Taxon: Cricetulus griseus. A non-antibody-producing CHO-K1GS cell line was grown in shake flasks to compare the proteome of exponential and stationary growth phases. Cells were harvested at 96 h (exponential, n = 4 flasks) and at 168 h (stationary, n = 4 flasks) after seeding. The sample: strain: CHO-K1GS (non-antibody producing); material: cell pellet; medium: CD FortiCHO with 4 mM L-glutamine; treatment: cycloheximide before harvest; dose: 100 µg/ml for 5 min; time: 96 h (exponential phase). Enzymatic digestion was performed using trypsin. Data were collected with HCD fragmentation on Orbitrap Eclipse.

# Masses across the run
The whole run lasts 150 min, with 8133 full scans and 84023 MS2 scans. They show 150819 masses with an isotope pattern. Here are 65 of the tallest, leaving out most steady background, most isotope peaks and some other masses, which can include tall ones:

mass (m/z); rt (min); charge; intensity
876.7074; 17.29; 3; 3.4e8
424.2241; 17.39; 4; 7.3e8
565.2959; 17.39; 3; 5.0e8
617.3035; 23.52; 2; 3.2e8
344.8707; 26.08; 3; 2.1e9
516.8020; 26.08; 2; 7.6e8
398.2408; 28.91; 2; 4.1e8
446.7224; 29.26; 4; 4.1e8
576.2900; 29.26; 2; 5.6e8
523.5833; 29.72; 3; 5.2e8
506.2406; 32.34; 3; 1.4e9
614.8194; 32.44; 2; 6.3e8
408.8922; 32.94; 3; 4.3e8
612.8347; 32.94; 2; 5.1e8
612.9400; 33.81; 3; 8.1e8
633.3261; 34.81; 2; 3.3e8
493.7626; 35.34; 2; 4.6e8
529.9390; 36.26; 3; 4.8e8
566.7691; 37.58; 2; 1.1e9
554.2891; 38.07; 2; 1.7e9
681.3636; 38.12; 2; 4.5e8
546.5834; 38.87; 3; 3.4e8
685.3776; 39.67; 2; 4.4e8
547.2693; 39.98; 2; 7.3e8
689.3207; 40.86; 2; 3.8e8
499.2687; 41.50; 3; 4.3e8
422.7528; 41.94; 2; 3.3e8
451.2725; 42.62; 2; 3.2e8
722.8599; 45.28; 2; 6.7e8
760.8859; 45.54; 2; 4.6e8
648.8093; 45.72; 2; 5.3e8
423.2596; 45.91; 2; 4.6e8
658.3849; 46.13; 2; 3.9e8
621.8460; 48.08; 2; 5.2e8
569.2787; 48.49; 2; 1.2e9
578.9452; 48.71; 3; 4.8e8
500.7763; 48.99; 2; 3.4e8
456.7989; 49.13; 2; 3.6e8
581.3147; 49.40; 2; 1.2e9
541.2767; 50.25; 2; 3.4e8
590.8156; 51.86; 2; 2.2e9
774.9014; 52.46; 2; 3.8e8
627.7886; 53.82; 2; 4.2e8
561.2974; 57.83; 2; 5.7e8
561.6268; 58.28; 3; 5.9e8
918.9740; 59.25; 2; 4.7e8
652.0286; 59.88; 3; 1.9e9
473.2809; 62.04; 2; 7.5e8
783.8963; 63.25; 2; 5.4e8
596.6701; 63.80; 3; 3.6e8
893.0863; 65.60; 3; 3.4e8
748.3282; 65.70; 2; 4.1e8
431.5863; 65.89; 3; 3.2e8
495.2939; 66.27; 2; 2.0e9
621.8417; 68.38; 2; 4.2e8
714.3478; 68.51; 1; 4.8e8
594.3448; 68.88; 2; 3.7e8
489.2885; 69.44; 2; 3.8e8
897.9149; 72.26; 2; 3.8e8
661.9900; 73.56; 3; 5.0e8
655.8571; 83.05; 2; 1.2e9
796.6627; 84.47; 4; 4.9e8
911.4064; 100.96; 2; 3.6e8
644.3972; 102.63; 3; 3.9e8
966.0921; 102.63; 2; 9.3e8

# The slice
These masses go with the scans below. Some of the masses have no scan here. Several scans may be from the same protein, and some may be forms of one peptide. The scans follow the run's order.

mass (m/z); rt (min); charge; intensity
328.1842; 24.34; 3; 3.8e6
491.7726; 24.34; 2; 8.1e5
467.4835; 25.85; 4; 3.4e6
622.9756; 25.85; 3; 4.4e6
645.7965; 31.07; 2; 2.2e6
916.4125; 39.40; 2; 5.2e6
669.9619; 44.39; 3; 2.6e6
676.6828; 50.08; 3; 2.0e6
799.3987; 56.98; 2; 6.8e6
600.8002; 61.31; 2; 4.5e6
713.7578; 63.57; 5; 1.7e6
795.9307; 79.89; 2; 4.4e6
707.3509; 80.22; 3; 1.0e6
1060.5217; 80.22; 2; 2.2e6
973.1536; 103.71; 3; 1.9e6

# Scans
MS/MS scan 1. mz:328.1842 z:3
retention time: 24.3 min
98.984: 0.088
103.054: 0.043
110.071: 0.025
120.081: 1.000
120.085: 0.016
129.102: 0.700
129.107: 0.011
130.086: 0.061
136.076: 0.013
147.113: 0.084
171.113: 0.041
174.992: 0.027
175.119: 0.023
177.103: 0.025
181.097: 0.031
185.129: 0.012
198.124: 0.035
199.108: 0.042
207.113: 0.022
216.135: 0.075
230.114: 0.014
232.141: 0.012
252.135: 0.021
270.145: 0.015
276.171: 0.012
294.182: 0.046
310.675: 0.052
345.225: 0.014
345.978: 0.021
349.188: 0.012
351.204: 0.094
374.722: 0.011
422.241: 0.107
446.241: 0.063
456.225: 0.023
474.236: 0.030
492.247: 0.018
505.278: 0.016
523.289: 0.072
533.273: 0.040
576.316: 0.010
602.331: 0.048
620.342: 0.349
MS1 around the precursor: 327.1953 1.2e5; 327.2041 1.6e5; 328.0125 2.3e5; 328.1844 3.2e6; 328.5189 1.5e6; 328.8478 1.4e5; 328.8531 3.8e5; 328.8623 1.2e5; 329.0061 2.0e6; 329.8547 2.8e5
Proposed sequence: FSKPTAGFK
How sure: 0.99
Other possibilities: n/a
From: Nuclear pore complex protein Nup153 (Nup153, A0A8C2MQX2)
Fragment annotation:
98.984: 0.088 (?)
103.054: 0.043 (?)
110.071: 0.025 (?)
120.081: 1.000 (F immonium)
120.085: 0.016 (?)
129.102: 0.700 (y_1-H2O)
129.107: 0.011 (?)
130.086: 0.061 (y_1-NH3)
136.076: 0.013 (?)
147.113: 0.084 (y_1)
171.113: 0.041 (internal PT-CO)
174.992: 0.027 (?)
175.119: 0.023 (?)
177.103: 0.025 (?)
181.097: 0.031 (internal PT-H2O)
185.129: 0.012 (?)
198.124: 0.035 (internal SK-H2O)
199.108: 0.042 (internal PT)
207.113: 0.022 (a_2)
216.135: 0.075 (internal SK)
230.114: 0.014 (internal TAG)
232.141: 0.012 (?)
252.135: 0.021 (internal PTA-H2O)
270.145: 0.015 (internal PTA)
276.171: 0.012 (y_2-H2O)
294.182: 0.046 (y_2)
310.675: 0.052 (y_6++)
345.225: 0.014 (?)
345.978: 0.021 (?)
349.188: 0.012 (?)
351.204: 0.094 (y_3)
374.722: 0.011 (y_7++)
422.241: 0.107 (y_4)
446.241: 0.063 (?)
456.225: 0.023 (?)
474.236: 0.030 (internal PTAGF)
492.247: 0.018 (?)
505.278: 0.016 (y_5-H2O)
523.289: 0.072 (y_5)
533.273: 0.040 (?)
576.316: 0.010 (?)
602.331: 0.048 (y_6-H2O)
620.342: 0.349 (y_6)

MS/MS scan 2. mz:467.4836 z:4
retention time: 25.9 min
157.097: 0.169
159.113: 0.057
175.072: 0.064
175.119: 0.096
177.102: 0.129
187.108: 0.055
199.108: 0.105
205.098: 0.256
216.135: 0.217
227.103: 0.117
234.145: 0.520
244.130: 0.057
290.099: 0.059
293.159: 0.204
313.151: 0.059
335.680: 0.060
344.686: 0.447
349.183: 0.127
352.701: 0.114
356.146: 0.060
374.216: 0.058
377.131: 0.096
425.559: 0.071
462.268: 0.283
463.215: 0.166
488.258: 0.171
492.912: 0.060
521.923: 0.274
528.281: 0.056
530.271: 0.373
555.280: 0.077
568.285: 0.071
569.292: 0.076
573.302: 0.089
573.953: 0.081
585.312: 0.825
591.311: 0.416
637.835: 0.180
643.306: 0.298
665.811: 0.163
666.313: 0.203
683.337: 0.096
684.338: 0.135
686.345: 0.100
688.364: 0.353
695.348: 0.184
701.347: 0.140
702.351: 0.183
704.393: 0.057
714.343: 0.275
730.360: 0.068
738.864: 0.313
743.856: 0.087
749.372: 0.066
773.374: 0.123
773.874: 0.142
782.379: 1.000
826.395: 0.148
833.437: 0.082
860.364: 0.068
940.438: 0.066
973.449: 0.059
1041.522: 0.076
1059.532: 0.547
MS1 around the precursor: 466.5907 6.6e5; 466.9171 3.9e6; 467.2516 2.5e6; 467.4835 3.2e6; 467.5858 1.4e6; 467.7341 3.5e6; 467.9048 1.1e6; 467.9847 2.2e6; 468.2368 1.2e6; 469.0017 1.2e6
Proposed sequence: FGVSSDSKPEEIKNDSK
How sure: 0.99
Other possibilities: n/a
From: Nuclear pore complex protein Nup153 (Nup153, A0A8C2MQX2)
Fragment annotation:
157.097: 0.169 (internal GV)
159.113: 0.057 (internal VS-CO)
175.072: 0.064 (internal SS)
175.119: 0.096 (?)
177.102: 0.129 (a_2)
187.108: 0.055 (internal VS)
199.108: 0.105 (internal PE-CO)
205.098: 0.256 (b_2)
216.135: 0.217 (y_2-H2O)
227.103: 0.117 (internal PE)
234.145: 0.520 (y_2)
244.130: 0.057 (internal GVS)
290.099: 0.059 (internal SSD)
293.159: 0.204 (?)
313.151: 0.059 (?)
335.680: 0.060 (?)
344.686: 0.447 (?)
349.183: 0.127 (?)
352.701: 0.114 (y_6++)
356.146: 0.060 (internal PEE)
374.216: 0.058 (?)
377.131: 0.096 (internal SSDS)
425.559: 0.071 (y_11+++)
462.268: 0.283 (?)
463.215: 0.166 (y_4)
488.258: 0.171 (?)
492.912: 0.060 (y_13+++)
521.923: 0.274 (y_14+++)
528.281: 0.056 (?)
530.271: 0.373 (y_9++)
555.280: 0.077 (?)
568.285: 0.071 (?)
569.292: 0.076 (?)
573.302: 0.089 (y_5-H2O)
573.953: 0.081 (y_16+++)
585.312: 0.825 (y_10-H2O++)
591.311: 0.416 (y_5)
637.835: 0.180 (y_11++)
643.306: 0.298 (?)
665.811: 0.163 (?)
666.313: 0.203 (?)
683.337: 0.096 (?)
684.338: 0.135 (?)
686.345: 0.100 (y_12-H2O++)
688.364: 0.353 (?)
695.348: 0.184 (y_12++)
701.347: 0.140 (?)
702.351: 0.183 (?)
704.393: 0.057 (y_6)
714.343: 0.275 (?)
730.360: 0.068 (?)
738.864: 0.313 (y_13++)
743.856: 0.087 (?)
749.372: 0.066 (?)
773.374: 0.123 (y_14-H2O++)
773.874: 0.142 (y_14-NH3++)
782.379: 1.000 (y_14++)
826.395: 0.148 (?)
833.437: 0.082 (y_7)
860.364: 0.068 (?)
940.438: 0.066 (?)
973.449: 0.059 (?)
1041.522: 0.076 (y_9-H2O)
1059.532: 0.547 (y_9)
Another precursor seems to contribute: KVGDAGDAPELSSR, charge 3, m/z 467.91; its peaks: y_1 175.119, y_3 349.183, y_4 462.268, b_6 528.281, b_7 643.306, y_6 688.364, b_8 714.343, b_10 940.438

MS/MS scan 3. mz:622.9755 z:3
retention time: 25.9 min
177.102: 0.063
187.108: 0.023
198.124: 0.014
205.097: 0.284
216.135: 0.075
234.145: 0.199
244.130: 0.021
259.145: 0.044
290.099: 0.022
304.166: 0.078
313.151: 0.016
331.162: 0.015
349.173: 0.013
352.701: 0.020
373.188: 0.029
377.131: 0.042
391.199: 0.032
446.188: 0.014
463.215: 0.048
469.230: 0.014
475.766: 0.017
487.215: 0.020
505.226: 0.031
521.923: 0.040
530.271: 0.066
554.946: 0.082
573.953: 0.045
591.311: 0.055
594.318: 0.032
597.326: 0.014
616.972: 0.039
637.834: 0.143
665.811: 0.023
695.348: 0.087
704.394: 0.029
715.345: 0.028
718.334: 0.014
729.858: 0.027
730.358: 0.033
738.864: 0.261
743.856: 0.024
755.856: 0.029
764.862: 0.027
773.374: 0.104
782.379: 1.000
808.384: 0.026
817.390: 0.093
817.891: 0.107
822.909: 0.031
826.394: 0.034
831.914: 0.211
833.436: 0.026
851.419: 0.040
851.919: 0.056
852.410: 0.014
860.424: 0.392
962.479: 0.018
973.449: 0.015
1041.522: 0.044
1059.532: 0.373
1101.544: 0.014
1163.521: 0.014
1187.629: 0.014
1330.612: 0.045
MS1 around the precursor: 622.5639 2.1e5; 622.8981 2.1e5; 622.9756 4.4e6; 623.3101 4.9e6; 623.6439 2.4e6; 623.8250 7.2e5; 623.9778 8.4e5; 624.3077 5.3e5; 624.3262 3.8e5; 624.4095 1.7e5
The same neutral mass as scan 2, at another charge and at about the same time. Shared peaks include that scan's y_9, y_9++, y_11++, y_12++, y_13++, y_14++, y_14+++ and y_16+++.
Proposed sequence: FGVSSDSKPEEIKNDSK
How sure: 0.99
Other possibilities: n/a
From: Nuclear pore complex protein Nup153 (Nup153, A0A8C2MQX2)
Fragment annotation:
177.102: 0.063 (a_2)
187.108: 0.023 (internal VS)
198.124: 0.014 (?)
205.097: 0.284 (b_2)
216.135: 0.075 (y_2-H2O)
234.145: 0.199 (y_2)
244.130: 0.021 (internal GVS)
259.145: 0.044 (?)
290.099: 0.022 (internal SSD)
304.166: 0.078 (b_3)
313.151: 0.016 (?)
331.162: 0.015 (y_3-H2O)
349.173: 0.013 (y_3)
352.701: 0.020 (y_6++)
373.188: 0.029 (b_4-H2O)
377.131: 0.042 (internal SSDS)
391.199: 0.032 (b_4)
446.188: 0.014 (y_4-NH3)
463.215: 0.048 (y_4)
469.230: 0.014 (internal PEEI)
475.766: 0.017 (?)
487.215: 0.020 (?)
505.226: 0.031 (?)
521.923: 0.040 (y_14+++)
530.271: 0.066 (y_9++)
554.946: 0.082 (y_15+++)
573.953: 0.045 (y_16+++)
591.311: 0.055 (y_5)
594.318: 0.032 (y_10++)
597.326: 0.014 (internal PEEIK)
616.972: 0.039 (prec-H2O+++)
637.834: 0.143 (y_11++)
665.811: 0.023 (?)
695.348: 0.087 (y_12++)
704.394: 0.029 (y_6)
715.345: 0.028 (?)
718.334: 0.014 (?)
729.858: 0.027 (y_13-H2O++)
730.358: 0.033 (y_13-H2O++ isotope)
738.864: 0.261 (y_13++)
743.856: 0.024 (?)
755.856: 0.029 (?)
764.862: 0.027 (?)
773.374: 0.104 (y_14-H2O++)
782.379: 1.000 (y_14++)
808.384: 0.026 (b_8)
817.390: 0.093 (b_15++)
817.891: 0.107 (b_15++ isotope)
822.909: 0.031 (y_15-H2O++)
826.394: 0.034 (?)
831.914: 0.211 (y_15++)
833.436: 0.026 (y_7)
851.419: 0.040 (y_16-H2O++)
851.919: 0.056 (y_16-NH3++)
852.410: 0.014 (?)
860.424: 0.392 (y_16++)
962.479: 0.018 (y_8)
973.449: 0.015 (?)
1041.522: 0.044 (y_9-H2O)
1059.532: 0.373 (y_9)
1101.544: 0.014 (?)
1163.521: 0.014 (b_11)
1187.629: 0.014 (y_10)
1330.612: 0.045 (?)

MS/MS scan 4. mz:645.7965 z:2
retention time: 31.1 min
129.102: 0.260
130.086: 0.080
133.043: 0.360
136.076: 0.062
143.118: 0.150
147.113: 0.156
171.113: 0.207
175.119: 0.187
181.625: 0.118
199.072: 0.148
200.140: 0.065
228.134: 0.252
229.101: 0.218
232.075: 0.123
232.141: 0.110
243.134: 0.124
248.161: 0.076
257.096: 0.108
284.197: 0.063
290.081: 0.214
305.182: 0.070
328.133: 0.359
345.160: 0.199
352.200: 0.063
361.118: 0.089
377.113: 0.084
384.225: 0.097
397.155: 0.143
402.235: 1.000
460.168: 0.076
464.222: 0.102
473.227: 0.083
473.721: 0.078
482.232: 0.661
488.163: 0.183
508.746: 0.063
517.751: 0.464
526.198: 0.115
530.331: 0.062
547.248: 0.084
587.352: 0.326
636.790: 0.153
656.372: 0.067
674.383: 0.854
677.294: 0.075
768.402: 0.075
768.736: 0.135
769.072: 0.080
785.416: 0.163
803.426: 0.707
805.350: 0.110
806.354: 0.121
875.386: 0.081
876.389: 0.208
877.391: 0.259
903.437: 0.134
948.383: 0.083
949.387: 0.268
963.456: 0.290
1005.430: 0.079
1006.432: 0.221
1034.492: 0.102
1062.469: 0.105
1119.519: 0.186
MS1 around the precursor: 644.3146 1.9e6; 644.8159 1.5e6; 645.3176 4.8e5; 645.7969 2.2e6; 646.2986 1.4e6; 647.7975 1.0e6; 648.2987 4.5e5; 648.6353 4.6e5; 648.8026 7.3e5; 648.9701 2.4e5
Proposed sequence: C(pyrocam)IAC(cam)ESGKPGTK
How sure: 0.75
Other possibilities: n/a
From: Nuclear pore complex protein Nup153 (Nup153, A0A8C2MQX2), if the peptide is right
Fragment annotation:
129.102: 0.260 (y_1-H2O)
130.086: 0.080 (y_1-NH3)
133.043: 0.360 (C(cam) immonium)
136.076: 0.062 (?)
143.118: 0.150 (?)
147.113: 0.156 (y_1)
171.113: 0.207 (?)
175.119: 0.187 (?)
181.625: 0.118 (?)
199.072: 0.148 (?)
200.140: 0.065 (?)
228.134: 0.252 (?)
229.101: 0.218 (a_2)
232.075: 0.123 (internal AC(cam))
232.141: 0.110 (?)
243.134: 0.124 (?)
248.161: 0.076 (y_2)
257.096: 0.108 (b_2)
284.197: 0.063 (?)
290.081: 0.214 (internal C(cam)E)
305.182: 0.070 (y_3)
328.133: 0.359 (b_3)
345.160: 0.199 (internal IAC(cam))
352.200: 0.063 (?)
361.118: 0.089 (internal AC(cam)E)
377.113: 0.084 (internal C(cam)ES)
384.225: 0.097 (y_4-H2O)
397.155: 0.143 (?)
402.235: 1.000 (y_4)
460.168: 0.076 (a_4)
464.222: 0.102 (?)
473.227: 0.083 (y_9-H2O++)
473.721: 0.078 (y_9-NH3++)
482.232: 0.661 (y_9++)
488.163: 0.183 (b_4)
508.746: 0.063 (y_10-H2O++)
517.751: 0.464 (y_10++)
526.198: 0.115 (?)
530.331: 0.062 (y_5)
547.248: 0.084 (?)
587.352: 0.326 (y_6)
636.790: 0.153 (prec-H2O++)
656.372: 0.067 (y_7-H2O)
674.383: 0.854 (y_7)
677.294: 0.075 (?)
768.402: 0.075 (?)
768.736: 0.135 (?)
769.072: 0.080 (?)
785.416: 0.163 (y_8-H2O)
803.426: 0.707 (y_8)
805.350: 0.110 (?)
806.354: 0.121 (?)
875.386: 0.081 (?)
876.389: 0.208 (?)
877.391: 0.259 (?)
903.437: 0.134 (?)
948.383: 0.083 (?)
949.387: 0.268 (?)
963.456: 0.290 (y_9)
1005.430: 0.079 (?)
1006.432: 0.221 (?)
1034.492: 0.102 (y_10)
1062.469: 0.105 (?)
1119.519: 0.186 (?)

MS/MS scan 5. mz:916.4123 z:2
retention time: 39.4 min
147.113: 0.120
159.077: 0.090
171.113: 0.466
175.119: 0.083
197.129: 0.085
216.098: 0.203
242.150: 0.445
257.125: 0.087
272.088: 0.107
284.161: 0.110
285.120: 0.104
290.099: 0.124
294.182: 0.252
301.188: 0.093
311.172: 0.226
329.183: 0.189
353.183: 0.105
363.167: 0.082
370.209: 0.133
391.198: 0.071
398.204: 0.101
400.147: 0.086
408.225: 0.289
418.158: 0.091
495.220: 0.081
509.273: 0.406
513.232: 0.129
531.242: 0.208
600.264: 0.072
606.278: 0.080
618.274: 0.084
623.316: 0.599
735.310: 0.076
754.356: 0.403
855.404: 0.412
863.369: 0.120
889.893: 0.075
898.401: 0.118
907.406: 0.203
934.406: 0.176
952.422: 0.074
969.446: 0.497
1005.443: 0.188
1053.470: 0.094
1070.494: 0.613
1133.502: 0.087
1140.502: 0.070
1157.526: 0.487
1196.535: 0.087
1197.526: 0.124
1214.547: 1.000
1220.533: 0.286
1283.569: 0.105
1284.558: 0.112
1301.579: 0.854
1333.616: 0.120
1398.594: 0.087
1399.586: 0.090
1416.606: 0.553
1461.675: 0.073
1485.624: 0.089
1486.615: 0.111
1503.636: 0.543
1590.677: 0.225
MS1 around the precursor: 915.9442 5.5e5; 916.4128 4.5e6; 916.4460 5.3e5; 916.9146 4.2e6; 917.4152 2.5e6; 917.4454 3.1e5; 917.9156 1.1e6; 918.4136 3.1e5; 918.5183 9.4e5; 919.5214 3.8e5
Proposed sequence: LGASSDSGSTNTMNTNFK
How sure: 0.99
Other possibilities: n/a
From: Nuclear pore complex protein Nup153 (Nup153, A0A8C2MQX2)
Fragment annotation:
147.113: 0.120 (y_1)
159.077: 0.090 (internal AS)
171.113: 0.466 (b_2)
175.119: 0.083 (?)
197.129: 0.085 (?)
216.098: 0.203 (internal TN)
242.150: 0.445 (b_3)
257.125: 0.087 (?)
272.088: 0.107 (internal SSD-H2O)
284.161: 0.110 (?)
285.120: 0.104 (?)
290.099: 0.124 (internal SSD)
294.182: 0.252 (y_2)
301.188: 0.093 (a_4)
311.172: 0.226 (b_4-H2O)
329.183: 0.189 (b_4)
353.183: 0.105 (?)
363.167: 0.082 (internal TNF)
370.209: 0.133 (?)
391.198: 0.071 (y_3-NH3)
398.204: 0.101 (b_5-H2O)
400.147: 0.086 (?)
408.225: 0.289 (y_3)
418.158: 0.091 (?)
495.220: 0.081 (?)
509.273: 0.406 (y_4)
513.232: 0.129 (b_6-H2O)
531.242: 0.208 (b_6)
600.264: 0.072 (b_7-H2O)
606.278: 0.080 (?)
618.274: 0.084 (b_7)
623.316: 0.599 (y_5)
735.310: 0.076 (?)
754.356: 0.403 (y_6)
855.404: 0.412 (y_7)
863.369: 0.120 (b_10)
889.893: 0.075 (?)
898.401: 0.118 (?)
907.406: 0.203 (prec-H2O++)
934.406: 0.176 (?)
952.422: 0.074 (y_8-NH3)
969.446: 0.497 (y_8)
1005.443: 0.188 (?)
1053.470: 0.094 (y_9-NH3)
1070.494: 0.613 (y_9)
1133.502: 0.087 (?)
1140.502: 0.070 (y_10-NH3)
1157.526: 0.487 (y_10)
1196.535: 0.087 (y_11-H2O)
1197.526: 0.124 (y_11-NH3)
1214.547: 1.000 (y_11)
1220.533: 0.286 (?)
1283.569: 0.105 (y_12-H2O)
1284.558: 0.112 (y_12-NH3)
1301.579: 0.854 (y_12)
1333.616: 0.120 (?)
1398.594: 0.087 (y_13-H2O)
1399.586: 0.090 (y_13-NH3)
1416.606: 0.553 (y_13)
1461.675: 0.073 (?)
1485.624: 0.089 (y_14-H2O)
1486.615: 0.111 (y_14-NH3)
1503.636: 0.543 (y_14)
1590.677: 0.225 (y_15)

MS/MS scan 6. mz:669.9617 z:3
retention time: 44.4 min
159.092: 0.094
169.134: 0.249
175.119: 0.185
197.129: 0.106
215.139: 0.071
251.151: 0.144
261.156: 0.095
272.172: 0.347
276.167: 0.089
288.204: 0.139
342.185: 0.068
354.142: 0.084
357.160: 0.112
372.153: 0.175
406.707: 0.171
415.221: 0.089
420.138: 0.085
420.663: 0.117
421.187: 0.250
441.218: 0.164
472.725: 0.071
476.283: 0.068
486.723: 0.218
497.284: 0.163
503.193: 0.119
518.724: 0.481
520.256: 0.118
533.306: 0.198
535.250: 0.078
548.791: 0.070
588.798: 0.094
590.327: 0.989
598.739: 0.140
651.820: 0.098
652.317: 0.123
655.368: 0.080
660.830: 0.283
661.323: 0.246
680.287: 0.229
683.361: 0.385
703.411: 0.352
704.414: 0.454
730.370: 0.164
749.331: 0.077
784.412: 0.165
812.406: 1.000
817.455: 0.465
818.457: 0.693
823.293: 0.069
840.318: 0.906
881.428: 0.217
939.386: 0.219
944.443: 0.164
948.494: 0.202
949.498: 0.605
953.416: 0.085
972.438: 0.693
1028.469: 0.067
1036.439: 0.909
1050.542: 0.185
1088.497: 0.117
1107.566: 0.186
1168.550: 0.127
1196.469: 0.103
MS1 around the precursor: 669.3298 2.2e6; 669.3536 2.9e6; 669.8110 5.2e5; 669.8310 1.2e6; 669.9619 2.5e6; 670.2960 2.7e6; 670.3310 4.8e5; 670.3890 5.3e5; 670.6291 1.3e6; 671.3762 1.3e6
Proposed sequence: RPVGSWEC(cam)PVC(cam)C(cam)VC(cam)NK
How sure: 0.99
Other possibilities: n/a
From: Nuclear pore complex protein Nup153 (Nup153, A0A8C2MQX2)
Fragment annotation:
159.092: 0.094 (W immonium)
169.134: 0.249 (internal PV-CO)
175.119: 0.185 (?)
197.129: 0.106 (internal PV)
215.139: 0.071 (?)
251.151: 0.144 (?)
261.156: 0.095 (y_2)
272.172: 0.347 (?)
276.167: 0.089 (?)
288.204: 0.139 (?)
342.185: 0.068 (b_6++)
354.142: 0.084 (?)
357.160: 0.112 (internal C(cam)PV)
372.153: 0.175 (?)
406.707: 0.171 (b_7++)
415.221: 0.089 (?)
420.138: 0.085 (internal VC(cam)C(cam))
420.663: 0.117 (y_6++)
421.187: 0.250 (y_3)
441.218: 0.164 (?)
472.725: 0.071 (?)
476.283: 0.068 (?)
486.723: 0.218 (b_8++)
497.284: 0.163 (b_5)
503.193: 0.119 (?)
518.724: 0.481 (y_8++)
520.256: 0.118 (y_4)
533.306: 0.198 (?)
535.250: 0.078 (b_9++)
548.791: 0.070 (?)
588.798: 0.094 (?)
590.327: 0.989 (?)
598.739: 0.140 (y_9++)
651.820: 0.098 (?)
652.317: 0.123 (?)
655.368: 0.080 (a_6)
660.830: 0.283 (?)
661.323: 0.246 (?)
680.287: 0.229 (y_5)
683.361: 0.385 (b_6)
703.411: 0.352 (?)
704.414: 0.454 (?)
730.370: 0.164 (?)
749.331: 0.077 (?)
784.412: 0.165 (a_7)
812.406: 1.000 (b_7)
817.455: 0.465 (?)
818.457: 0.693 (?)
823.293: 0.069 (y_6-NH3)
840.318: 0.906 (y_6)
881.428: 0.217 (?)
939.386: 0.219 (y_7)
944.443: 0.164 (a_8)
948.494: 0.202 (?)
949.498: 0.605 (?)
953.416: 0.085 (?)
972.438: 0.693 (b_8)
1028.469: 0.067 (?)
1036.439: 0.909 (y_8)
1050.542: 0.185 (?)
1088.497: 0.117 (?)
1107.566: 0.186 (?)
1168.550: 0.127 (b_10)
1196.469: 0.103 (y_9)
Another precursor seems to contribute: SGSGTMNLGGSLTR, charge 2, m/z 669.33; its peaks: y_1 175.119, y_2 276.167, y_4 476.283, y_5 533.306, y_6 590.327, y_7 703.411, y_8 817.455, y_9 948.494

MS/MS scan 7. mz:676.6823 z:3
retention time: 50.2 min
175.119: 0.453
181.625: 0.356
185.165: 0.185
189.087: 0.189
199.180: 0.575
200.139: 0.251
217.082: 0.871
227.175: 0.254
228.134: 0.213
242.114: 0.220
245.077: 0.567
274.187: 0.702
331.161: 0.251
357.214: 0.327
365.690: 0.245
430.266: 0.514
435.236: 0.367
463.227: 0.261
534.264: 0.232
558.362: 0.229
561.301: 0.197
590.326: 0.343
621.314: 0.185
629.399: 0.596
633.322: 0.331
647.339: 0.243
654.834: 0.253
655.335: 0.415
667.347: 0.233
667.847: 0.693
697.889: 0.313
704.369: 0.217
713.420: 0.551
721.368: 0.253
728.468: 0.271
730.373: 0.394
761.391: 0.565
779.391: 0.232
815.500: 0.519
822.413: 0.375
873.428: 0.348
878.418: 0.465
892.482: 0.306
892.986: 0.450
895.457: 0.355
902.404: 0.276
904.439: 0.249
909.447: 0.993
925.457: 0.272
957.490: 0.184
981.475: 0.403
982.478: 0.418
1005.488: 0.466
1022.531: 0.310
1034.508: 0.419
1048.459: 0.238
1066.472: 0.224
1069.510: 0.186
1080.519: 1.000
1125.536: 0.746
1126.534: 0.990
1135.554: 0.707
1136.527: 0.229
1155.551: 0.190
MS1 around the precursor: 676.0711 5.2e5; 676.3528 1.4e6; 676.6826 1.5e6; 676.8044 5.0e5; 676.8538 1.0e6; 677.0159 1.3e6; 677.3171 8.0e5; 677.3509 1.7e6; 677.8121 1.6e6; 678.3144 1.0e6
Proposed sequence: DESSSKPTFSFSVAKPSVK
How sure: 0.90
Other possibilities: n/a
From: Nuclear pore complex protein Nup153 (Nup153, A0A8C2MQX2)
Fragment annotation:
175.119: 0.453 (?)
181.625: 0.356 (?)
185.165: 0.185 (?)
189.087: 0.189 (?)
199.180: 0.575 (?)
200.139: 0.251 (?)
217.082: 0.871 (a_2)
227.175: 0.254 (?)
228.134: 0.213 (?)
242.114: 0.220 (?)
245.077: 0.567 (b_2)
274.187: 0.702 (?)
331.161: 0.251 (?)
357.214: 0.327 (?)
365.690: 0.245 (?)
430.266: 0.514 (y_4)
435.236: 0.367 (?)
463.227: 0.261 (?)
534.264: 0.232 (?)
558.362: 0.229 (y_5)
561.301: 0.197 (?)
590.326: 0.343 (y_11-NH3++)
621.314: 0.185 (?)
629.399: 0.596 (y_6)
633.322: 0.331 (?)
647.339: 0.243 (?)
654.834: 0.253 (?)
655.335: 0.415 (?)
667.347: 0.233 (?)
667.847: 0.693 (?)
697.889: 0.313 (y_13++)
704.369: 0.217 (?)
713.420: 0.551 (?)
721.368: 0.253 (?)
728.468: 0.271 (y_7)
730.373: 0.394 (?)
761.391: 0.565 (?)
779.391: 0.232 (?)
815.500: 0.519 (y_8)
822.413: 0.375 (?)
873.428: 0.348 (?)
878.418: 0.465 (?)
892.482: 0.306 (y_17++)
892.986: 0.450 (y_17++ isotope)
895.457: 0.355 (?)
902.404: 0.276 (?)
904.439: 0.249 (?)
909.447: 0.993 (?)
925.457: 0.272 (?)
957.490: 0.184 (?)
981.475: 0.403 (?)
982.478: 0.418 (?)
1005.488: 0.466 (?)
1022.531: 0.310 (?)
1034.508: 0.419 (?)
1048.459: 0.238 (b_10-H2O)
1066.472: 0.224 (b_10)
1069.510: 0.186 (?)
1080.519: 1.000 (?)
1125.536: 0.746 (?)
1126.534: 0.990 (?)
1135.554: 0.707 (?)
1136.527: 0.229 (?)
1155.551: 0.190 (?)
Another precursor seems to contribute: SEMTDDLVTDAR, charge 2, m/z 676.81; its peaks: y_1 175.119, y_5 561.301, y_8 904.439, y_9 1005.488, y_10 1136.527

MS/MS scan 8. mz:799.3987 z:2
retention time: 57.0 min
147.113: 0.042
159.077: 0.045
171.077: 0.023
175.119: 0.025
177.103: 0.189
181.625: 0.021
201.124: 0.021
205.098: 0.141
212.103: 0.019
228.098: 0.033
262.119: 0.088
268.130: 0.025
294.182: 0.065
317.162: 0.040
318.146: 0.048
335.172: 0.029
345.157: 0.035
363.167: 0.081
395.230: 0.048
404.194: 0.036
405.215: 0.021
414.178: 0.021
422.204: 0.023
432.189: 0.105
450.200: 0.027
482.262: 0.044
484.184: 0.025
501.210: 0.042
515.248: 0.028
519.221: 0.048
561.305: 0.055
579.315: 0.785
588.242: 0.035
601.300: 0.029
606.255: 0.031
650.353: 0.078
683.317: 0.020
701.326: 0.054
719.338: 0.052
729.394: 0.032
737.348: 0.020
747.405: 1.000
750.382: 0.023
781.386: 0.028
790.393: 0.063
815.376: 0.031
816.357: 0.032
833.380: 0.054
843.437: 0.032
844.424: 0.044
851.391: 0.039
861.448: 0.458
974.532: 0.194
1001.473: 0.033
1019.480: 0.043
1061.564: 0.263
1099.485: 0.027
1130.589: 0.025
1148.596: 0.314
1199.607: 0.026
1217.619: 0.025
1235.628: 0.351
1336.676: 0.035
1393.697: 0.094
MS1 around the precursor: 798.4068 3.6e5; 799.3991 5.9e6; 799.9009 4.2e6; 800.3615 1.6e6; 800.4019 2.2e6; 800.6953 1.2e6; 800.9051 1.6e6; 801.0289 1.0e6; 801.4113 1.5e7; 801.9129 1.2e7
Proposed sequence: GFGTSSSLNPAPSTFK
How sure: 0.99
Other possibilities: n/a
From: Nuclear pore complex protein Nup153 (Nup153, A0A8C2MQX2)
Fragment annotation:
147.113: 0.042 (y_1)
159.077: 0.045 (internal GT)
171.077: 0.023 (?)
175.119: 0.025 (?)
177.103: 0.189 (a_2)
181.625: 0.021 (?)
201.124: 0.021 (internal SL)
205.098: 0.141 (b_2)
212.103: 0.019 (internal NP)
228.098: 0.033 (?)
262.119: 0.088 (b_3)
268.130: 0.025 (?)
294.182: 0.065 (y_2)
317.162: 0.040 (?)
318.146: 0.048 (?)
335.172: 0.029 (a_4)
345.157: 0.035 (b_4-H2O)
363.167: 0.081 (b_4)
395.230: 0.048 (y_3)
404.194: 0.036 (?)
405.215: 0.021 (?)
414.178: 0.021 (?)
422.204: 0.023 (a_5)
432.189: 0.105 (b_5-H2O)
450.200: 0.027 (b_5)
482.262: 0.044 (y_4)
484.184: 0.025 (?)
501.210: 0.042 (?)
515.248: 0.028 (?)
519.221: 0.048 (b_6-H2O)
561.305: 0.055 (y_5-H2O)
579.315: 0.785 (y_5)
588.242: 0.035 (?)
601.300: 0.029 (internal PAPSTF)
606.255: 0.031 (b_7-H2O)
650.353: 0.078 (y_6)
683.317: 0.020 (?)
701.326: 0.054 (?)
719.338: 0.052 (b_8-H2O)
729.394: 0.032 (y_7-H2O)
737.348: 0.020 (b_8)
747.405: 1.000 (y_7)
750.382: 0.023 (?)
781.386: 0.028 (?)
790.393: 0.063 (prec-H2O++)
815.376: 0.031 (?)
816.357: 0.032 (?)
833.380: 0.054 (b_9-H2O)
843.437: 0.032 (y_8-H2O)
844.424: 0.044 (y_8-NH3)
851.391: 0.039 (b_9)
861.448: 0.458 (y_8)
974.532: 0.194 (y_9)
1001.473: 0.033 (b_11-H2O)
1019.480: 0.043 (b_11)
1061.564: 0.263 (y_10)
1099.485: 0.027 (?)
1130.589: 0.025 (y_11-H2O)
1148.596: 0.314 (y_11)
1199.607: 0.026 (?)
1217.619: 0.025 (y_12-H2O)
1235.628: 0.351 (y_12)
1336.676: 0.035 (y_13)
1393.697: 0.094 (y_14)

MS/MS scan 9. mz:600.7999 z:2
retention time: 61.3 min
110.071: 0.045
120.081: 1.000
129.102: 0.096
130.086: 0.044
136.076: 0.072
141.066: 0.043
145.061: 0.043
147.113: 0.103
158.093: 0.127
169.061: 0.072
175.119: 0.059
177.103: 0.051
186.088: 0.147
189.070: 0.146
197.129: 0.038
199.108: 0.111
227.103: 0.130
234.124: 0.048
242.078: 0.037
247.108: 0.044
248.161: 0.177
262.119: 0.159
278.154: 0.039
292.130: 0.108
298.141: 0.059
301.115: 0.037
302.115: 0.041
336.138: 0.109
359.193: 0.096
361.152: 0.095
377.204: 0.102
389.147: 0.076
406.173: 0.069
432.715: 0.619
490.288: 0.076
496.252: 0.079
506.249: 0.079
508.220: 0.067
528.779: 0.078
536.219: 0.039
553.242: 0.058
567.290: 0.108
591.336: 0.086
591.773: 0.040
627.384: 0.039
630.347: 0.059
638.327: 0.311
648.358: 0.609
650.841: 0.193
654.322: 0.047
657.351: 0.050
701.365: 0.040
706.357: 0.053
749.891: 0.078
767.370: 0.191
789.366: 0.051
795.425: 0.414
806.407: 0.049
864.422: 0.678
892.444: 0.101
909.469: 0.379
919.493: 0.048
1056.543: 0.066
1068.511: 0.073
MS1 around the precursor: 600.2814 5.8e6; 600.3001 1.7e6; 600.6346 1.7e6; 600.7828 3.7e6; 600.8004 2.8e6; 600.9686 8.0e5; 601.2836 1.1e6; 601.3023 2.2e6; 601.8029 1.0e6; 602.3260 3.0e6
Proposed sequence: SGFNFGTIETK
How sure: 0.99
Other possibilities: n/a
From: Nuclear pore complex protein Nup153 (Nup153, A0A8C2MQX2)
Fragment annotation:
110.071: 0.045 (?)
120.081: 1.000 (F immonium)
129.102: 0.096 (y_1-H2O)
130.086: 0.044 (y_1-NH3)
136.076: 0.072 (?)
141.066: 0.043 (?)
145.061: 0.043 (b_2)
147.113: 0.103 (y_1)
158.093: 0.127 (?)
169.061: 0.072 (?)
175.119: 0.059 (?)
177.103: 0.051 (?)
186.088: 0.147 (?)
189.070: 0.146 (?)
197.129: 0.038 (?)
199.108: 0.111 (?)
227.103: 0.130 (?)
234.124: 0.048 (internal FN-CO)
242.078: 0.037 (?)
247.108: 0.044 (?)
248.161: 0.177 (y_2)
262.119: 0.159 (internal FN)
278.154: 0.039 (?)
292.130: 0.108 (b_3)
298.141: 0.059 (?)
301.115: 0.037 (?)
302.115: 0.041 (?)
336.138: 0.109 (?)
359.193: 0.096 (y_3-H2O)
361.152: 0.095 (?)
377.204: 0.102 (y_3)
389.147: 0.076 (b_4-NH3)
406.173: 0.069 (b_4)
432.715: 0.619 (?)
490.288: 0.076 (y_4)
496.252: 0.079 (?)
506.249: 0.079 (?)
508.220: 0.067 (?)
528.779: 0.078 (?)
536.219: 0.039 (b_5-NH3)
553.242: 0.058 (b_5)
567.290: 0.108 (?)
591.336: 0.086 (y_5)
591.773: 0.040 (?)
627.384: 0.039 (?)
630.347: 0.059 (y_6-H2O)
638.327: 0.311 (?)
648.358: 0.609 (y_6)
650.841: 0.193 (?)
654.322: 0.047 (?)
657.351: 0.050 (?)
701.365: 0.040 (?)
706.357: 0.053 (?)
749.891: 0.078 (?)
767.370: 0.191 (?)
789.366: 0.051 (?)
795.425: 0.414 (y_7)
806.407: 0.049 (?)
864.422: 0.678 (?)
892.444: 0.101 (y_8-NH3)
909.469: 0.379 (y_8)
919.493: 0.048 (?)
1056.543: 0.066 (y_9)
1068.511: 0.073 (?)
Another precursor seems to contribute: MGFPEAASSFR, charge 2, m/z 600.28; its peaks: y_1 175.119, b_2 189.070, b_3 336.138, y_4 496.252, y_5 567.290, y_6 638.327, y_7 767.370, y_8 864.422, y_10 1068.511

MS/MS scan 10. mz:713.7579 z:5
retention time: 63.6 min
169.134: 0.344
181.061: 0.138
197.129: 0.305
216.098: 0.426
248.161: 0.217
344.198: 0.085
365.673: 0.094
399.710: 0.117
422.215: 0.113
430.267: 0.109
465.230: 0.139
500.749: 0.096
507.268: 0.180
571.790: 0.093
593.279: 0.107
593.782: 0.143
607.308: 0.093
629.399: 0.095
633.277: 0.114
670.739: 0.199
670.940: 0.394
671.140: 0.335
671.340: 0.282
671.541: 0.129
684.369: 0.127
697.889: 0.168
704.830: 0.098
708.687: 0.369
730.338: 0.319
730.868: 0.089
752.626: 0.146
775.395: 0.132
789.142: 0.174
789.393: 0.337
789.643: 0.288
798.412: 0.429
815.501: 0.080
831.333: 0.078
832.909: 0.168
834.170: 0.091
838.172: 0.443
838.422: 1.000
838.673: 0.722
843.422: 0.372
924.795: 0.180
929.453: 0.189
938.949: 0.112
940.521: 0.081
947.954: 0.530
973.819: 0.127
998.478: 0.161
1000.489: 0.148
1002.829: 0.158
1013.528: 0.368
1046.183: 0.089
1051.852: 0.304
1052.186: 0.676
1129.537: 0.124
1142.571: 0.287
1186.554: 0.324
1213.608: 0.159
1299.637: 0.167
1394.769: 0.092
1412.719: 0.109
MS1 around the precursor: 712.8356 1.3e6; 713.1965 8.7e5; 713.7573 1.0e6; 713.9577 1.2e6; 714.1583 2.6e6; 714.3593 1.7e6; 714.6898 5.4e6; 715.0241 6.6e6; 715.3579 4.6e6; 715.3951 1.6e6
Relative to scan 7, the neutral mass is about 1536.73 Da heavier. Shared peaks include that scan's y_4, y_6, y_8 and y_13++.
Proposed sequence: SQPVFSFGNSEQTKDESSSKPTFSFSVAKPSVK
How sure: 0.90
Other possibilities: n/a
From: Nuclear pore complex protein Nup153 (Nup153, A0A8C2MQX2)
Fragment annotation:
169.134: 0.344 (?)
181.061: 0.138 (?)
197.129: 0.305 (?)
216.098: 0.426 (b_2)
248.161: 0.217 (?)
344.198: 0.085 (?)
365.673: 0.094 (?)
399.710: 0.117 (?)
422.215: 0.113 (?)
430.267: 0.109 (y_4)
465.230: 0.139 (?)
500.749: 0.096 (?)
507.268: 0.180 (?)
571.790: 0.093 (?)
593.279: 0.107 (?)
593.782: 0.143 (?)
607.308: 0.093 (?)
629.399: 0.095 (y_6)
633.277: 0.114 (?)
670.739: 0.199 (y_31^5)
670.940: 0.394 (y_31^5 isotope)
671.140: 0.335 (y_31^5 2nd isotope)
671.340: 0.282 (y_31^5 3rd isotope)
671.541: 0.129 (?)
684.369: 0.127 (?)
697.889: 0.168 (y_13++)
704.830: 0.098 (?)
708.687: 0.369 (?)
730.338: 0.319 (?)
730.868: 0.089 (?)
752.626: 0.146 (?)
775.395: 0.132 (?)
789.142: 0.174 (?)
789.393: 0.337 (?)
789.643: 0.288 (?)
798.412: 0.429 (?)
815.501: 0.080 (y_8)
831.333: 0.078 (?)
832.909: 0.168 (?)
834.170: 0.091 (?)
838.172: 0.443 (?)
838.422: 1.000 (?)
838.673: 0.722 (?)
843.422: 0.372 (?)
924.795: 0.180 (y_26+++)
929.453: 0.189 (?)
938.949: 0.112 (?)
940.521: 0.081 (?)
947.954: 0.530 (?)
973.819: 0.127 (y_27+++)
998.478: 0.161 (?)
1000.489: 0.148 (?)
1002.829: 0.158 (y_28+++)
1013.528: 0.368 (?)
1046.183: 0.089 (?)
1051.852: 0.304 (y_29+++)
1052.186: 0.676 (y_29+++ isotope)
1129.537: 0.124 (?)
1142.571: 0.287 (?)
1186.554: 0.324 (?)
1213.608: 0.159 (?)
1299.637: 0.167 (?)
1394.769: 0.092 (y_13)
1412.719: 0.109 (?)
Another precursor seems to contribute: ERVEAVNMAEGIIHDTETK, charge 3, m/z 714.69; its peaks: y_2 248.161, y_5 593.279, b_6 684.369, y_6 730.338, b_7 798.412, y_7 843.422, b_8 929.453, b_9 1000.489, y_9 1013.528, b_10 1129.537, y_10 1142.571, b_11 1186.554, y_11 1213.608, b_12 1299.637, b_13 1412.719

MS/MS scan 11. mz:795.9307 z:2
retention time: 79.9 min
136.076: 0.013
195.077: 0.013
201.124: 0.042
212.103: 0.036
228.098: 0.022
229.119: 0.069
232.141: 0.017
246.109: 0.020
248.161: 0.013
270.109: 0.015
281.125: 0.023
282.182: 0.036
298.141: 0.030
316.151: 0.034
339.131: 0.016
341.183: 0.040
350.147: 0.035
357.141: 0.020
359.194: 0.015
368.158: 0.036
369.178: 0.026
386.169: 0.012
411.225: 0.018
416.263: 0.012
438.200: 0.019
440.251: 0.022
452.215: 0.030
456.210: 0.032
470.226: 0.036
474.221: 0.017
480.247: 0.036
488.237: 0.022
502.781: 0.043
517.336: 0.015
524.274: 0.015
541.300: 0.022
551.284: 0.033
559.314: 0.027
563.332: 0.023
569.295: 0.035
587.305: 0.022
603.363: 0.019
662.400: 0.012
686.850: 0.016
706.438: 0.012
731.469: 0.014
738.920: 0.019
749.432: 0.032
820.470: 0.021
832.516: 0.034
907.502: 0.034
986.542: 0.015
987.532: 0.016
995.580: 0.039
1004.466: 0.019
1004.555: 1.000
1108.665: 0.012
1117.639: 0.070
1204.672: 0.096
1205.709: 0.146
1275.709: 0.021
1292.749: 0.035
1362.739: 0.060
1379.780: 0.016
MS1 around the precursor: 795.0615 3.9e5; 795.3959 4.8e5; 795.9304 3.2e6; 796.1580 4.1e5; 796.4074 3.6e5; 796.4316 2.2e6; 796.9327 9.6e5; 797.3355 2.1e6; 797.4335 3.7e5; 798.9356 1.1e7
Proposed sequence: VESASLPSASVFALGR
How sure: 0.99
Other possibilities: n/a
From: Nuclear pore complex protein Nup153 (Nup153, A0A8C2MQX2)
Fragment annotation:
136.076: 0.013 (?)
195.077: 0.013 (?)
201.124: 0.042 (a_2)
212.103: 0.036 (?)
228.098: 0.022 (internal SAS-H2O)
229.119: 0.069 (b_2)
232.141: 0.017 (y_2)
246.109: 0.020 (internal SAS)
248.161: 0.013 (?)
270.109: 0.015 (?)
281.125: 0.023 (?)
282.182: 0.036 (?)
298.141: 0.030 (b_3-H2O)
316.151: 0.034 (b_3)
339.131: 0.016 (?)
341.183: 0.040 (?)
350.147: 0.035 (?)
357.141: 0.020 (?)
359.194: 0.015 (internal SASL)
368.158: 0.036 (?)
369.178: 0.026 (b_4-H2O)
386.169: 0.012 (?)
411.225: 0.018 (?)
416.263: 0.012 (y_4)
438.200: 0.019 (?)
440.251: 0.022 (?)
452.215: 0.030 (?)
456.210: 0.032 (b_5-H2O)
470.226: 0.036 (?)
474.221: 0.017 (b_5)
480.247: 0.036 (?)
488.237: 0.022 (?)
502.781: 0.043 (y_10++)
517.336: 0.015 (?)
524.274: 0.015 (?)
541.300: 0.022 (?)
551.284: 0.033 (?)
559.314: 0.027 (a_6)
563.332: 0.023 (y_5)
569.295: 0.035 (b_6-H2O)
587.305: 0.022 (b_6)
603.363: 0.019 (?)
662.400: 0.012 (y_6)
686.850: 0.016 (?)
706.438: 0.012 (?)
731.469: 0.014 (?)
738.920: 0.019 (?)
749.432: 0.032 (y_7)
820.470: 0.021 (y_8)
832.516: 0.034 (?)
907.502: 0.034 (y_9)
986.542: 0.015 (y_10-H2O)
987.532: 0.016 (y_10-NH3)
995.580: 0.039 (?)
1004.466: 0.019 (?)
1004.555: 1.000 (y_10)
1108.665: 0.012 (?)
1117.639: 0.070 (y_11)
1204.672: 0.096 (y_12)
1205.709: 0.146 (?)
1275.709: 0.021 (y_13)
1292.749: 0.035 (?)
1362.739: 0.060 (y_14)
1379.780: 0.016 (?)

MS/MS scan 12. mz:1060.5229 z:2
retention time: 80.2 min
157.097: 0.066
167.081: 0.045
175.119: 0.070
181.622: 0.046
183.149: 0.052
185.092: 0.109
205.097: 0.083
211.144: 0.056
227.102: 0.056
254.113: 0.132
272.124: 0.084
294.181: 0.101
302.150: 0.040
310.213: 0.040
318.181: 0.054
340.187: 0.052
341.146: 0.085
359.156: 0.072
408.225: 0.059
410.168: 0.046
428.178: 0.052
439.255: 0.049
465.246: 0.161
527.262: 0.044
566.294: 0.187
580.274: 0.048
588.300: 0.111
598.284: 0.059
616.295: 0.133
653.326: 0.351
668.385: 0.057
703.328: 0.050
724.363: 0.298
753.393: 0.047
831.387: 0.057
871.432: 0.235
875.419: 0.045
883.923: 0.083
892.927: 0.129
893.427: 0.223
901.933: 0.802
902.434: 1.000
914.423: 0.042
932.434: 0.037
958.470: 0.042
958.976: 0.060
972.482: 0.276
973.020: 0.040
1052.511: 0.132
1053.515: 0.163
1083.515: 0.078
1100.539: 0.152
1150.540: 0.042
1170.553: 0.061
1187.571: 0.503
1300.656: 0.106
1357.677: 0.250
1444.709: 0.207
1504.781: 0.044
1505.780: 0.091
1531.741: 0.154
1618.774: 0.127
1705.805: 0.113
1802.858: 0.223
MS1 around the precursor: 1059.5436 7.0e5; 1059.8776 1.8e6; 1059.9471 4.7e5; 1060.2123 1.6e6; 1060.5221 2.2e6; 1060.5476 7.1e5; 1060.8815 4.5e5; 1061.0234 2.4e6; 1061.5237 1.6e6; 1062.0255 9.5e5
Proposed sequence: FGIPSSSSGLSQTFASTGNFK
How sure: 0.99
Other possibilities: n/a
From: Nuclear pore complex protein Nup153 (Nup153, A0A8C2MQX2)
Fragment annotation:
157.097: 0.066 (internal PS-CO)
167.081: 0.045 (internal PS-H2O)
175.119: 0.070 (?)
181.622: 0.046 (?)
183.149: 0.052 (internal IP-CO)
185.092: 0.109 (internal PS)
205.097: 0.083 (b_2)
211.144: 0.056 (internal IP)
227.102: 0.056 (?)
254.113: 0.132 (internal PSS-H2O)
272.124: 0.084 (internal PSS)
294.181: 0.101 (y_2)
302.150: 0.040 (?)
310.213: 0.040 (?)
318.181: 0.054 (b_3)
340.187: 0.052 (?)
341.146: 0.085 (?)
359.156: 0.072 (internal PSSS)
408.225: 0.059 (y_3)
410.168: 0.046 (?)
428.178: 0.052 (?)
439.255: 0.049 (?)
465.246: 0.161 (y_4)
527.262: 0.044 (?)
566.294: 0.187 (y_5)
580.274: 0.048 (?)
588.300: 0.111 (?)
598.284: 0.059 (?)
616.295: 0.133 (?)
653.326: 0.351 (y_6)
668.385: 0.057 (?)
703.328: 0.050 (?)
724.363: 0.298 (y_7)
753.393: 0.047 (?)
831.387: 0.057 (?)
871.432: 0.235 (y_8)
875.419: 0.045 (?)
883.923: 0.083 (?)
892.927: 0.129 (y_18-H2O++)
893.427: 0.223 (y_18-NH3++)
901.933: 0.802 (y_18++)
902.434: 1.000 (y_18++ isotope)
914.423: 0.042 (?)
932.434: 0.037 (?)
958.470: 0.042 (y_19++)
958.976: 0.060 (y_19++ isotope)
972.482: 0.276 (y_9)
973.020: 0.040 (?)
1052.511: 0.132 (?)
1053.515: 0.163 (?)
1083.515: 0.078 (y_10-NH3)
1100.539: 0.152 (y_10)
1150.540: 0.042 (?)
1170.553: 0.061 (y_11-NH3)
1187.571: 0.503 (y_11)
1300.656: 0.106 (y_12)
1357.677: 0.250 (y_13)
1444.709: 0.207 (y_14)
1504.781: 0.044 (?)
1505.780: 0.091 (?)
1531.741: 0.154 (y_15)
1618.774: 0.127 (y_16)
1705.805: 0.113 (y_17)
1802.858: 0.223 (y_18)

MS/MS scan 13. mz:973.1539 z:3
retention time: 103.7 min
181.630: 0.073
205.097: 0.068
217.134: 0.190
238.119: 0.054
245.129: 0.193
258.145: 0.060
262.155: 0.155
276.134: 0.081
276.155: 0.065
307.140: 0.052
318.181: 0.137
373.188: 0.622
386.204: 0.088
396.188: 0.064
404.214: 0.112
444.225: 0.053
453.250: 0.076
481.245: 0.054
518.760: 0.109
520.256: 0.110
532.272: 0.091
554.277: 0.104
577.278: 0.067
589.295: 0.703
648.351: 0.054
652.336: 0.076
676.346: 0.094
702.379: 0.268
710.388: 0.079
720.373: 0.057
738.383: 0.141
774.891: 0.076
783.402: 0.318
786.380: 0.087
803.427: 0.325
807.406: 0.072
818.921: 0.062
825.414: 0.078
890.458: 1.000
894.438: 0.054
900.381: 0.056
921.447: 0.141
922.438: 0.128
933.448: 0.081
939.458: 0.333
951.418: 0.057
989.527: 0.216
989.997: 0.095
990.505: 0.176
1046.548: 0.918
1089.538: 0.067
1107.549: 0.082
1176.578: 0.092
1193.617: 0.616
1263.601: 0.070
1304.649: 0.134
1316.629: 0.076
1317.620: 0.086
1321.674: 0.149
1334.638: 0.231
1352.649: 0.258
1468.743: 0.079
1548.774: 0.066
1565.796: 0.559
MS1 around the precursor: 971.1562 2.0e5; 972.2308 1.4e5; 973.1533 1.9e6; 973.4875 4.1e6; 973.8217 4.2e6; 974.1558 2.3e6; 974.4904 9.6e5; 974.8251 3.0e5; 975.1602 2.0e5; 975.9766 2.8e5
Proposed sequence: FGLYSGLSNPASSAPFQFGVSTLGQQEK
How sure: 0.99
Other possibilities: n/a
From: Nuclear pore complex protein Nup153 (Nup153, A0A8C2MQX2)
Fragment annotation:
181.630: 0.073 (?)
205.097: 0.068 (b_2)
217.134: 0.190 (internal PF-CO)
238.119: 0.054 (?)
245.129: 0.193 (internal PF)
258.145: 0.060 (y_2-H2O)
262.155: 0.155 (?)
276.134: 0.081 (internal FQ)
276.155: 0.065 (y_2)
307.140: 0.052 (?)
318.181: 0.137 (b_3)
373.188: 0.622 (internal PFQ)
386.204: 0.088 (y_3-H2O)
396.188: 0.064 (?)
404.214: 0.112 (y_3)
444.225: 0.053 (internal APFQ)
453.250: 0.076 (a_4)
481.245: 0.054 (b_4)
518.760: 0.109 (?)
520.256: 0.110 (internal PFQF)
532.272: 0.091 (y_4)
554.277: 0.104 (?)
577.278: 0.067 (internal PFQFG)
589.295: 0.703 (y_5)
648.351: 0.054 (?)
652.336: 0.076 (y_12-H2O++)
676.346: 0.094 (internal PFQFGV)
702.379: 0.268 (y_6)
710.388: 0.079 (a_7)
720.373: 0.057 (b_7-H2O)
738.383: 0.141 (b_7)
774.891: 0.076 (y_14-NH3++)
783.402: 0.318 (y_14++)
786.380: 0.087 (?)
803.427: 0.325 (y_7)
807.406: 0.072 (b_8-H2O)
818.921: 0.062 (y_15++)
825.414: 0.078 (b_8)
890.458: 1.000 (y_8)
894.438: 0.054 (?)
900.381: 0.056 (?)
921.447: 0.141 (b_9-H2O)
922.438: 0.128 (b_9-NH3)
933.448: 0.081 (?)
939.458: 0.333 (b_9)
951.418: 0.057 (?)
989.527: 0.216 (y_9)
989.997: 0.095 (y_19++)
990.505: 0.176 (y_19++ isotope)
1046.548: 0.918 (y_10)
1089.538: 0.067 (b_11-H2O)
1107.549: 0.082 (b_11)
1176.578: 0.092 (b_12-H2O)
1193.617: 0.616 (y_11)
1263.601: 0.070 (b_13-H2O)
1304.649: 0.134 (y_12-NH3)
1316.629: 0.076 (?)
1317.620: 0.086 (?)
1321.674: 0.149 (y_12)
1334.638: 0.231 (b_14-H2O)
1352.649: 0.258 (b_14)
1468.743: 0.079 (y_13)
1548.774: 0.066 (y_14-NH3)
1565.796: 0.559 (y_14)

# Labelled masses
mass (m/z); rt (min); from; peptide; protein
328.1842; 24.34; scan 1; FSKPTAGFK; Nup153
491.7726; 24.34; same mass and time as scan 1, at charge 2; FSKPTAGFK; Nup153
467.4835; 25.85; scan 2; FGVSSDSKPEEIKNDSK; Nup153
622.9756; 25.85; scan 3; FGVSSDSKPEEIKNDSK; Nup153
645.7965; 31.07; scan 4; C(pyrocam)IAC(cam)ESGKPGTK (uncertain); Nup153, if the peptide is right
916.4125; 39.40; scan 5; LGASSDSGSTNTMNTNFK; Nup153
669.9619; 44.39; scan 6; RPVGSWEC(cam)PVC(cam)C(cam)VC(cam)NK; Nup153
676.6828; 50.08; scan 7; DESSSKPTFSFSVAKPSVK; Nup153
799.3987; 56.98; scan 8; GFGTSSSLNPAPSTFK; Nup153
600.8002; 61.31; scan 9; SGFNFGTIETK; Nup153
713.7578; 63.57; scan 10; SQPVFSFGNSEQTKDESSSKPTFSFSVAKPSVK; Nup153
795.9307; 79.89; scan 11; VESASLPSASVFALGR; Nup153
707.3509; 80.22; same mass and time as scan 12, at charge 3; FGIPSSSSGLSQTFASTGNFK; Nup153
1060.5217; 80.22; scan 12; FGIPSSSSGLSQTFASTGNFK; Nup153
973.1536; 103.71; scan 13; FGLYSGLSNPASSAPFQFGVSTLGQQEK; Nup153

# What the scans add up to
- Scans 1, 2, 3, 5, 6, 7, 8, 9, 10, 11, 12 and 13: 11 peptides of Nuclear pore complex protein Nup153 (Nup153, A0A8C2MQX2). These scans cover residues 785-800, 879-915, 924-967, 973-1000, 1036-1046, 1077-1092 and 1119-1151 of its 1466 residues. Scan 4 may belong here too.